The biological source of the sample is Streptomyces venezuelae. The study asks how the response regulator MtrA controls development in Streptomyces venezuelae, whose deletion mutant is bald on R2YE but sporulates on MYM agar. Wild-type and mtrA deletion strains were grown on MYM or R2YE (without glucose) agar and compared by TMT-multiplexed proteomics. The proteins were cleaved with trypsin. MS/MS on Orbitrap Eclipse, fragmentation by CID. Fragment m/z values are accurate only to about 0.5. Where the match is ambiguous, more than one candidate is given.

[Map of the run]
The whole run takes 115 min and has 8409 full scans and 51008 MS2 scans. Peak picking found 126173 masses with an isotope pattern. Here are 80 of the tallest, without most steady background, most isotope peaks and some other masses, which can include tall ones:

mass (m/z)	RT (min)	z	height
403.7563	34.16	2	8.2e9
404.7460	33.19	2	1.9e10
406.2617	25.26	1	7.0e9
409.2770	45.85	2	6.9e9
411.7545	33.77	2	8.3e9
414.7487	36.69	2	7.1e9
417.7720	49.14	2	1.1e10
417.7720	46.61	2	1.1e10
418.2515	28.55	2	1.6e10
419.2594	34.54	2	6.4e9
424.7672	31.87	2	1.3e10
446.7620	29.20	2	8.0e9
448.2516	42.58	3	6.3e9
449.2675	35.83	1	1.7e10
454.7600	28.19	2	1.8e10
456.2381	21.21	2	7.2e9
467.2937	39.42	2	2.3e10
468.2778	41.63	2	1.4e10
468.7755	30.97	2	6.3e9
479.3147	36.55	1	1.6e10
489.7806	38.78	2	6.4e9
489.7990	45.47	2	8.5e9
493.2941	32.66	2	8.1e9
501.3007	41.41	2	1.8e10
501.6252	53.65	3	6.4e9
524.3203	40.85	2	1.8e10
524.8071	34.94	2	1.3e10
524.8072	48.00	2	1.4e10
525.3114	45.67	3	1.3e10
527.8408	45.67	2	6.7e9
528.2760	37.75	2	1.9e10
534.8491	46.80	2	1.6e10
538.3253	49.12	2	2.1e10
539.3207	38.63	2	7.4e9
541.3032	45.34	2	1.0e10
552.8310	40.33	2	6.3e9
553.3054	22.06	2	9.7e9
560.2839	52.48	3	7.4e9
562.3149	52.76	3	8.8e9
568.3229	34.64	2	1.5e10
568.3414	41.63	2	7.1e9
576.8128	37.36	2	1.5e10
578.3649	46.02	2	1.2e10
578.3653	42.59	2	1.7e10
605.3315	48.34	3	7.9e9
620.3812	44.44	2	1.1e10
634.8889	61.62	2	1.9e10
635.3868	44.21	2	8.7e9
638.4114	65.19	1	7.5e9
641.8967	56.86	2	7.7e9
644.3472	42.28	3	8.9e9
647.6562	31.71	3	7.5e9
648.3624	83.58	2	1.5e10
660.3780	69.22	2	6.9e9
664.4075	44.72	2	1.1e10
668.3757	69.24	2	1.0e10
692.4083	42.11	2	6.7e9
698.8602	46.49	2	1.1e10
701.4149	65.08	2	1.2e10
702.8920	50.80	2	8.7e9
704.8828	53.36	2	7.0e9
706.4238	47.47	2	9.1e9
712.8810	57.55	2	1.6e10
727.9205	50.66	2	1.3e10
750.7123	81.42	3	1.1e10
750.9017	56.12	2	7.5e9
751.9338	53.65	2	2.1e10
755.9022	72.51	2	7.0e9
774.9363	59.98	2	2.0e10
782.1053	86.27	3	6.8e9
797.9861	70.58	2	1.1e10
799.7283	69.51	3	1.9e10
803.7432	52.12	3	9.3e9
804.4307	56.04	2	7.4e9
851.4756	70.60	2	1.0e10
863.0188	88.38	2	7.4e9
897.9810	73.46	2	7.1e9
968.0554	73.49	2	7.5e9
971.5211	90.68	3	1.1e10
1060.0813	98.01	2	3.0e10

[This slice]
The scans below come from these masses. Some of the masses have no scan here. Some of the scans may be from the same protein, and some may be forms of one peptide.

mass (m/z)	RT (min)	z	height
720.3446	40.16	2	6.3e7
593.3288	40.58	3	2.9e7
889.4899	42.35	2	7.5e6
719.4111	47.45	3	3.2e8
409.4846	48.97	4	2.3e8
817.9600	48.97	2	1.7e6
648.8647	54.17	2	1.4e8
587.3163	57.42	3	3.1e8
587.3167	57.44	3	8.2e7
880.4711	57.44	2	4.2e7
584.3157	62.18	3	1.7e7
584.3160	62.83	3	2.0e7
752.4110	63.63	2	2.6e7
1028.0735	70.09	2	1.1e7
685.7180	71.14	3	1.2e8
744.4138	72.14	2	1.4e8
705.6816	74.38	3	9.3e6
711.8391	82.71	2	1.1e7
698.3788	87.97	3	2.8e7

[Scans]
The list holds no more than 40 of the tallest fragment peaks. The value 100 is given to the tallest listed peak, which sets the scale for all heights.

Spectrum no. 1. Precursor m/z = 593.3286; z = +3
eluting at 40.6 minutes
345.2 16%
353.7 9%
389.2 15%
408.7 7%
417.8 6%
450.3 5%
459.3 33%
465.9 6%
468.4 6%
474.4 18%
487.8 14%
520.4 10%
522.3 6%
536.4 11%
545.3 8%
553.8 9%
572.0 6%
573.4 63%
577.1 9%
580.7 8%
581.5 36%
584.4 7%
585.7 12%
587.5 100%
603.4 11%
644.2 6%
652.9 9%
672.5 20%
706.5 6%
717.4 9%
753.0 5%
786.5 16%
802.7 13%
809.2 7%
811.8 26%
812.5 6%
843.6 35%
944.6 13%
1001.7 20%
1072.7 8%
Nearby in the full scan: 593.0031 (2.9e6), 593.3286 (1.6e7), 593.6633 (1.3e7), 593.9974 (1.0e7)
Peptide call: SK(tmtpro)GEAGTGNVVEAVR (confidence 0.98)
Peak labels: y3 (345.2); y4 (474.4); y5 (573.4); y6 (672.5); y7 (786.5); y8 (843.6); y9 (944.6); y10 (1001.7); y11 (1072.7); b2 (520.4); b4 (706.5); b4^2+ (353.7); b5^2+ (389.2); b6^2+ (417.8); b7^2+ (468.4); b9^2+ (553.8); b10^2+ (603.4); b11^2+ (652.9); b12^2+ (717.4); b13^2+ (753.0); b14^2+ (802.7); b7-H2O^2+ (459.3); b8-H2O^2+ (487.8); p-H2O^3+ (587.5)

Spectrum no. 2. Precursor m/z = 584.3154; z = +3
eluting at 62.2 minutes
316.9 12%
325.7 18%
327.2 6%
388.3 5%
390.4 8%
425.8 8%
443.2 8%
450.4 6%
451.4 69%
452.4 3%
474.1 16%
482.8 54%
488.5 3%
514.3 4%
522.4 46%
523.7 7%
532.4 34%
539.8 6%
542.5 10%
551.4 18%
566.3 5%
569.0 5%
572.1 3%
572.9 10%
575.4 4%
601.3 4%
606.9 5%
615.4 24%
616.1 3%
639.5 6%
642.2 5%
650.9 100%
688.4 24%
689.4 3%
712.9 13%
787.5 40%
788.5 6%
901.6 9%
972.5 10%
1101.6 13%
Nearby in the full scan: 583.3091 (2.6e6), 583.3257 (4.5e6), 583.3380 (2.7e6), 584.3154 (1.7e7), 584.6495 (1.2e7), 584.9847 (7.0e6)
Peptide call: GGVIM(ox)DVVNAEQAK(tmtpro) (confidence 0.99)
Peak labels: y1 (451.4); y2 (522.4); y3^2+ (325.7); y4^2+ (390.4); y5^2+ (425.8); y6^2+ (482.8); y7^2+ (532.4); y9^2+ (639.5); y10^2+ (712.9); b4 (327.2); b7 (688.4); b8 (787.5); b9 (901.6); b10 (972.5); b11 (1101.6); b11^2+ (551.4); b12^2+ (615.4); b13^2+ (650.9); y8-H2O^2+ (572.9); b11-H2O^2+ (542.5); y1 iso1 (452.4); b7 iso1 (689.4); b8 iso1 (788.5)

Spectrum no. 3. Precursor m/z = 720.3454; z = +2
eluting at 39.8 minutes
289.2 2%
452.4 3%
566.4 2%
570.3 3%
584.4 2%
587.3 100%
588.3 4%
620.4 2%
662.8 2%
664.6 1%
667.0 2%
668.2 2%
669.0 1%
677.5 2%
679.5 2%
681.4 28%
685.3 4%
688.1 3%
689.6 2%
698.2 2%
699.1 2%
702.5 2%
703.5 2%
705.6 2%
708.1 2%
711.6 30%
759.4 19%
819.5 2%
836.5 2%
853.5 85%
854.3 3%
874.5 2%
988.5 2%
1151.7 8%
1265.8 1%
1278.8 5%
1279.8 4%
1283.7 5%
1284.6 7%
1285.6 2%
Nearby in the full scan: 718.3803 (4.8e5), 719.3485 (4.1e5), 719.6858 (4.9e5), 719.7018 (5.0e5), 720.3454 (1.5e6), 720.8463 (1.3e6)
Peptide call: (tmtpro)-FNDGDPSNNR (confidence 0.98)
Peak labels: y2 (289.2); y5 (587.3); y6 (702.5); y7 (759.4); y9 (988.5); b1 (452.4); b2 (566.4); b3 (681.4); b5 (853.5); b8 (1151.7); y5-NH3 (570.3); y6-NH3 (685.3); p-H2O^2+ (711.6); y5 iso1 (588.3); b5 iso1 (854.3)

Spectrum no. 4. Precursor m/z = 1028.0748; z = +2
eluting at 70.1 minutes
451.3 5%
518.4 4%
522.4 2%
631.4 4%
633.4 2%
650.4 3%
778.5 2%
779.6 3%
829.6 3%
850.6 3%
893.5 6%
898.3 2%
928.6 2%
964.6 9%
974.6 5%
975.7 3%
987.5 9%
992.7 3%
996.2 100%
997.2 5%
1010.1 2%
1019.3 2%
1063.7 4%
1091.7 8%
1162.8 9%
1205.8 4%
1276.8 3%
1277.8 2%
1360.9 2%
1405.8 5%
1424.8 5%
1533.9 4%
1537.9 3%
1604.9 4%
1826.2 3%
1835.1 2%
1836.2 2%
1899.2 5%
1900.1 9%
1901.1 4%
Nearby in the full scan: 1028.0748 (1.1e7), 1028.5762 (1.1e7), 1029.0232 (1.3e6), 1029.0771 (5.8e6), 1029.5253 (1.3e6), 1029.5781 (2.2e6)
Against scan 2, the neutral mass is about 304.21 Da heavier. The peaks in common include that scan's y1 and y2. Moved by the same mass: that scan's b4 to 631.4, b7 to 992.7, b8 to 1091.7, b9 to 1205.8, b10 to 1276.8.
Peptide call: (tmtpro)-GGVIM(ox)DVVNAEQAK(tmtpro) (confidence 0.99)
Peak labels: y1 (451.3); y2 (522.4); y3 (650.4); y4 (779.6); y5 (850.6); y6 (964.6); y8 (1162.8); y10 (1424.8); y11 (1537.9); b3 (518.4); b4 (631.4); b5 (778.5); b6 (893.5); b7 (992.7); b8 (1091.7); b9 (1205.8); b10 (1276.8); b11 (1405.8); b12 (1533.9); b13 (1604.9); y3-NH3 (633.4); b7-H2O (974.6); b7-H2O iso1 (975.7)

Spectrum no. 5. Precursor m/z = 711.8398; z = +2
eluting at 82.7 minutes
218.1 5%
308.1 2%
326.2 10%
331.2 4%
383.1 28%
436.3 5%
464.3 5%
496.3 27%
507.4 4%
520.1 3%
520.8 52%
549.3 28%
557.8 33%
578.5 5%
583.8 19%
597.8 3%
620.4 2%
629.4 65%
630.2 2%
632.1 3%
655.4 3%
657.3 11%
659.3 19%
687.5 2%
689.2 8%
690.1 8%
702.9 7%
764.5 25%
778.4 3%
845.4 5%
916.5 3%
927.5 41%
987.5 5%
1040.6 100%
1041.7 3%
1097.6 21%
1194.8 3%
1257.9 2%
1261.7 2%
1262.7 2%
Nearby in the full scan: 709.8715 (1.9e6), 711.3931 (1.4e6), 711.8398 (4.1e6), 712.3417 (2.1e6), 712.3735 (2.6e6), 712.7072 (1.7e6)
Peptide call: (tmtpro)-MAAGEYIGC(cam)F (confidence 0.99)
Peak labels: y2 (326.2); y3 (383.1); y4 (496.3); y5 (659.3); y7 (845.4); y8 (916.5); y9 (987.5); b1 (436.3); b2 (507.4); b3 (578.5); b5 (764.5); b6 (927.5); b7 (1040.6); b8 (1097.6); y2-H2O (308.1); p-H2O^2+ (702.9); b7 iso1 (1041.7)

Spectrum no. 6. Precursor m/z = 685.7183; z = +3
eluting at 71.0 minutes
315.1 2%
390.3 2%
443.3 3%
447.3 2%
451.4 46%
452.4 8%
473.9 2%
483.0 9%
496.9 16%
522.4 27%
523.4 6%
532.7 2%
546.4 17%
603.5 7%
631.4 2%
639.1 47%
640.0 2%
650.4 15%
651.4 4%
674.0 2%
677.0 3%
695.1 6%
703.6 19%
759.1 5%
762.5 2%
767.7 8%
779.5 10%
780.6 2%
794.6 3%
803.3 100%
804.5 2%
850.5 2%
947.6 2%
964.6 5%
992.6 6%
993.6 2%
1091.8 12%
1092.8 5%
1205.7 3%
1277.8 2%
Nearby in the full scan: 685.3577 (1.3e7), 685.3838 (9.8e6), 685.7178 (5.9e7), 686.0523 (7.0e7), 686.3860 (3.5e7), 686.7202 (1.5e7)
Same neutral mass as scan 4, in a different charge state. Shared peaks include scan 4's b8, b9, y1, y2, y3, y4, y5 and y6.
Peptide call: (tmtpro)-GGVIM(ox)DVVNAEQAK(tmtpro) (confidence 0.99)
Peak labels: y1 (451.4); y2 (522.4); y3 (650.4); y4 (779.5); y5 (850.5); y6 (964.6); y6^2+ (483.0); y9 (1277.8); b4 (631.4); b7 (992.6); b7^2+ (496.9); b8 (1091.8); b8^2+ (546.4); b9 (1205.7); b10^2+ (639.1); b11^2+ (703.6); b12^2+ (767.7); b13^2+ (803.3); y6-NH3 (947.6); y1 iso1 (452.4); y3 iso1 (651.4); y4 iso1 (780.6); b7 iso1 (993.6); b8 iso1 (1092.8)

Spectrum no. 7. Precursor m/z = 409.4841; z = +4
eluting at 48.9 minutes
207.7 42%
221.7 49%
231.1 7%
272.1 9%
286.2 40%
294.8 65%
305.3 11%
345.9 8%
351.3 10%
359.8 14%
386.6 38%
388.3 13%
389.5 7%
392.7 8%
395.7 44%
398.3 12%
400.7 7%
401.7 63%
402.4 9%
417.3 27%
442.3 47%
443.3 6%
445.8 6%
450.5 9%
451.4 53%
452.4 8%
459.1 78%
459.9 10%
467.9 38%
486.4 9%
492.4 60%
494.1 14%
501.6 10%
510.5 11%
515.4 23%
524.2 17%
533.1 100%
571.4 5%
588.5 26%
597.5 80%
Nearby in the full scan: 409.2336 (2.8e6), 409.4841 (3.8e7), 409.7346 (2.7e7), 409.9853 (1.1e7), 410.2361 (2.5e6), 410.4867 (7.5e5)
Peptide call: (tmtpro)-HEFDTLHK(tmtpro) (confidence 0.99)
Peak labels: y1 (451.4); y2 (588.5); y4^2+ (401.7); y6^2+ (533.1); y7^2+ (597.5); b1 (442.3); b1^2+ (221.7); b2^2+ (286.2); b3^2+ (359.8); b4^2+ (417.3); b5^2+ (467.9); b7^3+ (395.7); b6-H2O^2+ (515.4); b1 iso1 (443.3); y1 iso1 (452.4)

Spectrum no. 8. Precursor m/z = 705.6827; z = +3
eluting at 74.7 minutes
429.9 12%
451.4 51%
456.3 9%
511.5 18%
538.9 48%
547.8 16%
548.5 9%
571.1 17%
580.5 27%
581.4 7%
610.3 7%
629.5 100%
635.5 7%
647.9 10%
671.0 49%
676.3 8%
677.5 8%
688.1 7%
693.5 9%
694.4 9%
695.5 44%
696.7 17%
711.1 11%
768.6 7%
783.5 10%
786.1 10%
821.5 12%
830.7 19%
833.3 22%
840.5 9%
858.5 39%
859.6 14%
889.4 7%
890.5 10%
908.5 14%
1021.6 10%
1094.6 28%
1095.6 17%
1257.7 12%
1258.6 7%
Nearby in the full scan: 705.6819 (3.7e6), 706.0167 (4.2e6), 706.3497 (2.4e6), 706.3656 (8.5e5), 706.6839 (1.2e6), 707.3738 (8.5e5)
Peptide call: (tmtpro)-DSQWSWYYDEK(tmtpro) (confidence 0.99)
Peak labels: y1 (451.4); y2 (580.5); y3 (695.5); y4 (858.5); y4^2+ (429.9); y5 (1021.6); y5^2+ (511.5); y7^2+ (647.9); b3 (635.5); b4 (821.5); b5 (908.5); b6 (1094.6); b6^2+ (547.8); b7 (1257.7); b7^2+ (629.5); b8^2+ (711.1); b9^2+ (768.6); b10^2+ (833.3); y4-H2O (840.5); b5-H2O (890.5); b6-H2O^2+ (538.9); y2 iso1 (581.4); y4 iso1 (859.6); b6 iso1 (1095.6); b7 iso1 (1258.6)

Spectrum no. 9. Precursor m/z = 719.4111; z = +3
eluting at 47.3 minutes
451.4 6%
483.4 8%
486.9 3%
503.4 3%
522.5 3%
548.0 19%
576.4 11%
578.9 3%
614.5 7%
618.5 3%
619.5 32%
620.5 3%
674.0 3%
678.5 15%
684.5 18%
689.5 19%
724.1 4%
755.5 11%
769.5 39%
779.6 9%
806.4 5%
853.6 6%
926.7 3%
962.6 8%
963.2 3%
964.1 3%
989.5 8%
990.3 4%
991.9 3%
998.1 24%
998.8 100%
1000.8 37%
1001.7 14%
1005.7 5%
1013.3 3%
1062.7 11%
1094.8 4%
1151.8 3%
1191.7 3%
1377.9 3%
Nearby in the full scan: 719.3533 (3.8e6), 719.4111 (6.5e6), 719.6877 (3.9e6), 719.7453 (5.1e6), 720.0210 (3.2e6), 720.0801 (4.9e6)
Peptide call: (tmtpro)-K(tmtpro)VEEGPEC(cam)PAK(tmtpro) (confidence 0.99)
Peak labels: y1 (451.4); y2 (522.5); y3 (619.5); y4 (779.6); y6 (1005.7); y6^2+ (503.4); y7 (1062.7); y8 (1191.7); b3^2+ (483.4); b4 (1094.8); b4^2+ (548.0); b5 (1151.8); b5^2+ (576.4); b7 (1377.9); b7^2+ (689.5); b8^2+ (769.5); b10^2+ (853.6); y3 iso1 (620.5)

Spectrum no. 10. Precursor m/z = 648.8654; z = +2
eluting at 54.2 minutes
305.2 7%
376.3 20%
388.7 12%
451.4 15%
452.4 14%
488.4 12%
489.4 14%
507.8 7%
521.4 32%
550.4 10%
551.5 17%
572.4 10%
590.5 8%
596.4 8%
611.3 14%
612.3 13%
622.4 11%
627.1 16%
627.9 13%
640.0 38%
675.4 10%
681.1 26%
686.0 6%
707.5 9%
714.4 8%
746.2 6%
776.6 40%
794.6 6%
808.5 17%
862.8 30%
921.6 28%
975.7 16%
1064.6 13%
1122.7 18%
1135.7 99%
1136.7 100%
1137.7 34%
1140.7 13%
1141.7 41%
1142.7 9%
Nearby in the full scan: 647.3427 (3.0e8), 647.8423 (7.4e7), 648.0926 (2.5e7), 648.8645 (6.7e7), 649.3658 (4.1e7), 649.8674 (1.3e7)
Peptide call: (tmtpro)-ALTGEQAFR (confidence 0.90)
Peak labels: y4 (521.4); y6 (707.5); y7 (808.5); y8 (921.6); b2 (489.4); b3 (590.5); b5 (776.6); b7 (975.7); b8 (1122.7); y2-NH3 (305.2); b3-H2O (572.4); b1 or y3-NH3 (376.3); p-H2O^2+ (640.0)

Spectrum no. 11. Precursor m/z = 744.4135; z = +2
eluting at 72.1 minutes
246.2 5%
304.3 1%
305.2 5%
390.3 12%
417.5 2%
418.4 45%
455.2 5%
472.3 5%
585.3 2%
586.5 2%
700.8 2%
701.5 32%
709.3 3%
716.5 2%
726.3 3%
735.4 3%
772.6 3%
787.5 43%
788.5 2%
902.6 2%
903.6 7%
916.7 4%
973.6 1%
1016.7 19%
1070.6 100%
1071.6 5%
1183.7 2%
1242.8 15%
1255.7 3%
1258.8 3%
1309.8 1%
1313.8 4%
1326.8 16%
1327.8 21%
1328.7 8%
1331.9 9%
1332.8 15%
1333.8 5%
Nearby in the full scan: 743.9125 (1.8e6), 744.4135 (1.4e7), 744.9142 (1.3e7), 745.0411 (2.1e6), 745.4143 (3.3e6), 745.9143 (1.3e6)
Peptide call: (tmtpro)-LPADAMLPEAR (confidence 0.99)
Peak labels: y2 (246.2); y4 (472.3); y6 (716.5); y7 (787.5); y8 (902.6); y9 (973.6); y10 (1070.6); b1 (418.4); b3 (586.5); b4 (701.5); b5 (772.6); b6 (903.6); b7 (1016.7); b9 (1242.8); b10 (1313.8); y4-NH3 (455.2); a1 (390.3); p-H2O^2+ (735.4); y7 iso1 (788.5); y10 iso1 (1071.6)

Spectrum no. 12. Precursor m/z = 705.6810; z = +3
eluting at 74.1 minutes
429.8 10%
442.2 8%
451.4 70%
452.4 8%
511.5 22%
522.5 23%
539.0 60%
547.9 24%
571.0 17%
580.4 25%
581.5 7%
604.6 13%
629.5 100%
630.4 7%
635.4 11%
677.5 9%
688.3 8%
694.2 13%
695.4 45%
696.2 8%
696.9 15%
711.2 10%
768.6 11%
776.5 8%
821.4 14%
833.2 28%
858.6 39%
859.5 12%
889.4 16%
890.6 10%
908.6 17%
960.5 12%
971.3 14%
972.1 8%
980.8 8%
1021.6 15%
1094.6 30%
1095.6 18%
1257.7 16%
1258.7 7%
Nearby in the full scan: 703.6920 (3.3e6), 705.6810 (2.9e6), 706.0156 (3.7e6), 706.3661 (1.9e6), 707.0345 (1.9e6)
Same precursor as scan 8. Shared peaks include scan 8's b10^2+, y1, y2, y3, y4, y4^2+, y5 and y5^2+.
Peptide call: (tmtpro)-DSQWSWYYDEK(tmtpro) (confidence 0.99)
Peak labels: y1 (451.4); y2 (580.4); y3 (695.4); y4 (858.6); y4^2+ (429.8); y5 (1021.6); y5^2+ (511.5); y6^2+ (604.6); b3 (635.4); b4 (821.4); b5 (908.6); b6 (1094.6); b6^2+ (547.9); b7 (1257.7); b7^2+ (629.5); b8^2+ (711.2); b9^2+ (768.6); b10^2+ (833.2); y3-H2O (677.5); b6-H2O^2+ (539.0); y1 iso1 (452.4); y2 iso1 (581.5); y3 iso1 (696.2); y4 iso1 (859.5); b6 iso1 (1095.6); b7 iso1 (1258.7)

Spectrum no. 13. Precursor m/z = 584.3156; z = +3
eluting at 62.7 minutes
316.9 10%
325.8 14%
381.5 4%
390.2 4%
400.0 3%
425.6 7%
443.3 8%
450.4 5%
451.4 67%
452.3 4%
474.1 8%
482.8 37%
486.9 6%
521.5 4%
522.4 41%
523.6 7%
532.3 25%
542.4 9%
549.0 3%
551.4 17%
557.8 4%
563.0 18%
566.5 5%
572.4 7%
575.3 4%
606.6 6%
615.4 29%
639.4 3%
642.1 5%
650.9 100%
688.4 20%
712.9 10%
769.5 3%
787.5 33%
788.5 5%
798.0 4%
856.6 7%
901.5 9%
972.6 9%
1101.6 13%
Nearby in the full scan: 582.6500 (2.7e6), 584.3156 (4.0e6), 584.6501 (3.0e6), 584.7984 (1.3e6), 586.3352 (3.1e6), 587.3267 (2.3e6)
Same precursor as scan 2. The peaks in common include scan 2's y1, y2, y3^2+, y4^2+, y6^2+, y7^2+, y9^2+ and y10^2+.
Peptide call: GGVIM(ox)DVVNAEQAK(tmtpro) (confidence 0.99)
Peak labels: y1 (451.4); y2 (522.4); y3^2+ (325.8); y4^2+ (390.2); y6^2+ (482.8); y7^2+ (532.3); y9^2+ (639.4); y10^2+ (712.9); b7 (688.4); b8 (787.5); b9 (901.5); b10 (972.6); b10^2+ (486.9); b11 (1101.6); b11^2+ (551.4); b12^2+ (615.4); b13^2+ (650.9); b11-H2O^2+ (542.4); b13-H2O^2+ (642.1); y1 iso1 (452.3); y2 iso1 (523.6); b8 iso1 (788.5)

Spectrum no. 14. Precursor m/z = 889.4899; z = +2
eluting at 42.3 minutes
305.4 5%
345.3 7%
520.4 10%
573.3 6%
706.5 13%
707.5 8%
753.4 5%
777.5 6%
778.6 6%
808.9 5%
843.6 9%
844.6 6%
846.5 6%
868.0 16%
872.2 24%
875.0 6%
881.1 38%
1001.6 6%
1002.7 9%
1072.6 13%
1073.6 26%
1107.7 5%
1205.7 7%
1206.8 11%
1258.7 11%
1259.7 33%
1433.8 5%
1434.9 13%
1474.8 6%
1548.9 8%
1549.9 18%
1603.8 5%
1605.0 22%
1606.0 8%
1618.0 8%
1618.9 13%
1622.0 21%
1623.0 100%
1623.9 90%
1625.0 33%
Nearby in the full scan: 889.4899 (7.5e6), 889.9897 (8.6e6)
Same neutral mass as scan 1, at another charge, but 2 min later. The peaks in common include that scan's b2, b4, y3, y5, y8, y10 and y11.
Peptide call: SK(tmtpro)GEAGTGNVVEAVR (confidence 0.99)
Peak labels: y3 (345.3); y5 (573.3); y8 (843.6); y10 (1001.6); y11 (1072.6); y13 (1258.7); b2 (520.4); b4 (706.5); b5 (777.5); b10 (1205.7); b12 (1433.8); b14 (1603.8); y8 iso1 (844.6)

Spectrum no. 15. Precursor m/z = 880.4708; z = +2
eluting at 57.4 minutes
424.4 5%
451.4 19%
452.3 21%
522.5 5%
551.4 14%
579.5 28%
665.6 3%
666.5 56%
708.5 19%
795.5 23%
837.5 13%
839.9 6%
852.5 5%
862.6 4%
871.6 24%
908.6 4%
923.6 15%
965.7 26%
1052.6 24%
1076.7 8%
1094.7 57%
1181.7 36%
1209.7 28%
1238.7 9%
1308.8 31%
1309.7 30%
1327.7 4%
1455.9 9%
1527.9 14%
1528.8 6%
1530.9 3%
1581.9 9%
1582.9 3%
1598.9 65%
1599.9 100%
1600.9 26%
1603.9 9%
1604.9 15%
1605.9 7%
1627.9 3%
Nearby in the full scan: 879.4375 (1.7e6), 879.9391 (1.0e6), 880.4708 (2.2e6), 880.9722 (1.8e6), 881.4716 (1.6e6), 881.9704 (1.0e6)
Peptide call: (tmtpro)-FVDEGAEEGAK(tmtpro) (confidence 0.99)
Peak labels: y1 (451.4); y2 (522.5); y3 (579.5); y4 (708.5); y5 (837.5); y6 (908.6); y7 (965.7); y8 (1094.7); y9 (1209.7); y10 (1308.8); b1 (452.3); b2 (551.4); b3 (666.5); b4 (795.5); b5 (852.5); b6 (923.6); b7 (1052.6); b8 (1181.7); b9 (1238.7); y8-H2O (1076.7); a1 (424.4); p-H2O^2+ (871.6)

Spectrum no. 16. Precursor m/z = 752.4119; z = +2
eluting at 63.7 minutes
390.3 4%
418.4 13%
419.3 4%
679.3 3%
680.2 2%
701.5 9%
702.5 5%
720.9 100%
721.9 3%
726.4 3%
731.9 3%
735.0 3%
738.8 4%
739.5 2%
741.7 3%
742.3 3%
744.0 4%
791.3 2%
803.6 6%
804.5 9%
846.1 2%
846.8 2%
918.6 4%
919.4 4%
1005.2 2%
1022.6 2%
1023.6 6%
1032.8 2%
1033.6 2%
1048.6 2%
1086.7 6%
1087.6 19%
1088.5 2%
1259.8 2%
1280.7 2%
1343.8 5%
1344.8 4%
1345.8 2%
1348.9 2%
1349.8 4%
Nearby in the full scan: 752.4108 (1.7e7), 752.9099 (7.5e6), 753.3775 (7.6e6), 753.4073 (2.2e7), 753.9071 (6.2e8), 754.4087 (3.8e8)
Relative to scan 11, this peptide measures about 16.00 Da heavier. Shared peaks include scan 11's b1 and b4. Shifted by that mass: that scan's b6 to 919.4, y7 to 803.6, y8 to 918.6, y10 to 1086.7.
Peptide call: (tmtpro)-LPADAM(ox)LPEAR (confidence 0.99)
Peak labels: y7 (803.6); y8 (918.6); y10 (1086.7); b1 (418.4); b4 (701.5); b6 (919.4); a1 (390.3); b1 iso1 (419.3); b4 iso1 (702.5)

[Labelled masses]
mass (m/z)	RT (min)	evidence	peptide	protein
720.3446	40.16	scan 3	(tmtpro)-FNDGDPSNNR	Alpha-amylase (A0A5P2AL11)
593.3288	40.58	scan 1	SK(tmtpro)GEAGTGNVVEAVR	pdxS
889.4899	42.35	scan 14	SK(tmtpro)GEAGTGNVVEAVR	pdxS
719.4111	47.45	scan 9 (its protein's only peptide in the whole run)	(tmtpro)-K(tmtpro)VEEGPEC(cam)PAK(tmtpro)	SPOR domain-containing protein (A0A5P2DBB5) (rests on one peptide)
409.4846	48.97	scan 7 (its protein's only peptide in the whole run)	(tmtpro)-HEFDTLHK(tmtpro)	MarR family transcriptional regulator (A0A5P2ATP7) (rests on one peptide)
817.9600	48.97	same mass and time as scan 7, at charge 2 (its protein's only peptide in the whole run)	(tmtpro)-HEFDTLHK(tmtpro)	MarR family transcriptional regulator (A0A5P2ATP7) (rests on one peptide)
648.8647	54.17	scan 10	(tmtpro)-ALTGEQAFR	glutaryl-CoA dehydrogenase (ETF) (A0A5P2B2A6)
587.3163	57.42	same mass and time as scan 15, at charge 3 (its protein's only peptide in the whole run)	(tmtpro)-FVDEGAEEGAK(tmtpro)	TIGR03084 family protein (A0A5P2AUN6) (rests on one peptide)
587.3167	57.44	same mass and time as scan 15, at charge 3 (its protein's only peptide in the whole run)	(tmtpro)-FVDEGAEEGAK(tmtpro)	TIGR03084 family protein (A0A5P2AUN6) (rests on one peptide)
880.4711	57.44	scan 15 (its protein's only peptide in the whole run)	(tmtpro)-FVDEGAEEGAK(tmtpro)	TIGR03084 family protein (A0A5P2AUN6) (rests on one peptide)
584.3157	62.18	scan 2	GGVIM(ox)DVVNAEQAK(tmtpro)	pdxS
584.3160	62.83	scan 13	GGVIM(ox)DVVNAEQAK(tmtpro)	pdxS
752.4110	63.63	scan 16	(tmtpro)-LPADAM(ox)LPEAR	glutaryl-CoA dehydrogenase (ETF) (A0A5P2B2A6)
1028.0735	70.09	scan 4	(tmtpro)-GGVIM(ox)DVVNAEQAK(tmtpro)	pdxS
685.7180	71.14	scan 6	(tmtpro)-GGVIM(ox)DVVNAEQAK(tmtpro)	pdxS
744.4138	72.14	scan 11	(tmtpro)-LPADAMLPEAR	glutaryl-CoA dehydrogenase (ETF) (A0A5P2B2A6)
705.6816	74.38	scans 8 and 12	(tmtpro)-DSQWSWYYDEK(tmtpro)	Alpha-amylase (A0A5P2AL11)
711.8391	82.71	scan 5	(tmtpro)-MAAGEYIGC(cam)F	glutaryl-CoA dehydrogenase (ETF) (A0A5P2B2A6)
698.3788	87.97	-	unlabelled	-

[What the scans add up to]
- Scans 1, 2, 4, 6, 13 and 14: 2 peptides of Pyridoxal 5'-phosphate synthase subunit PdxS (pdxS, A0A5P2DKI2). These scans cover residues 30-43 and 159-173 of its 305 residues.
- Scans 3, 8 and 12: 2 peptides of Alpha-amylase (DEJ46_03290, A0A5P2AL11). These scans cover residues 379-388 and 505-515 of its 999 residues.
- Scans 5, 10, 11 and 16: 3 peptides of glutaryl-CoA dehydrogenase (ETF) (DEJ46_36120, A0A5P2B2A6). These scans cover residues 129-138, 229-239 and 385-393 of its 393 residues.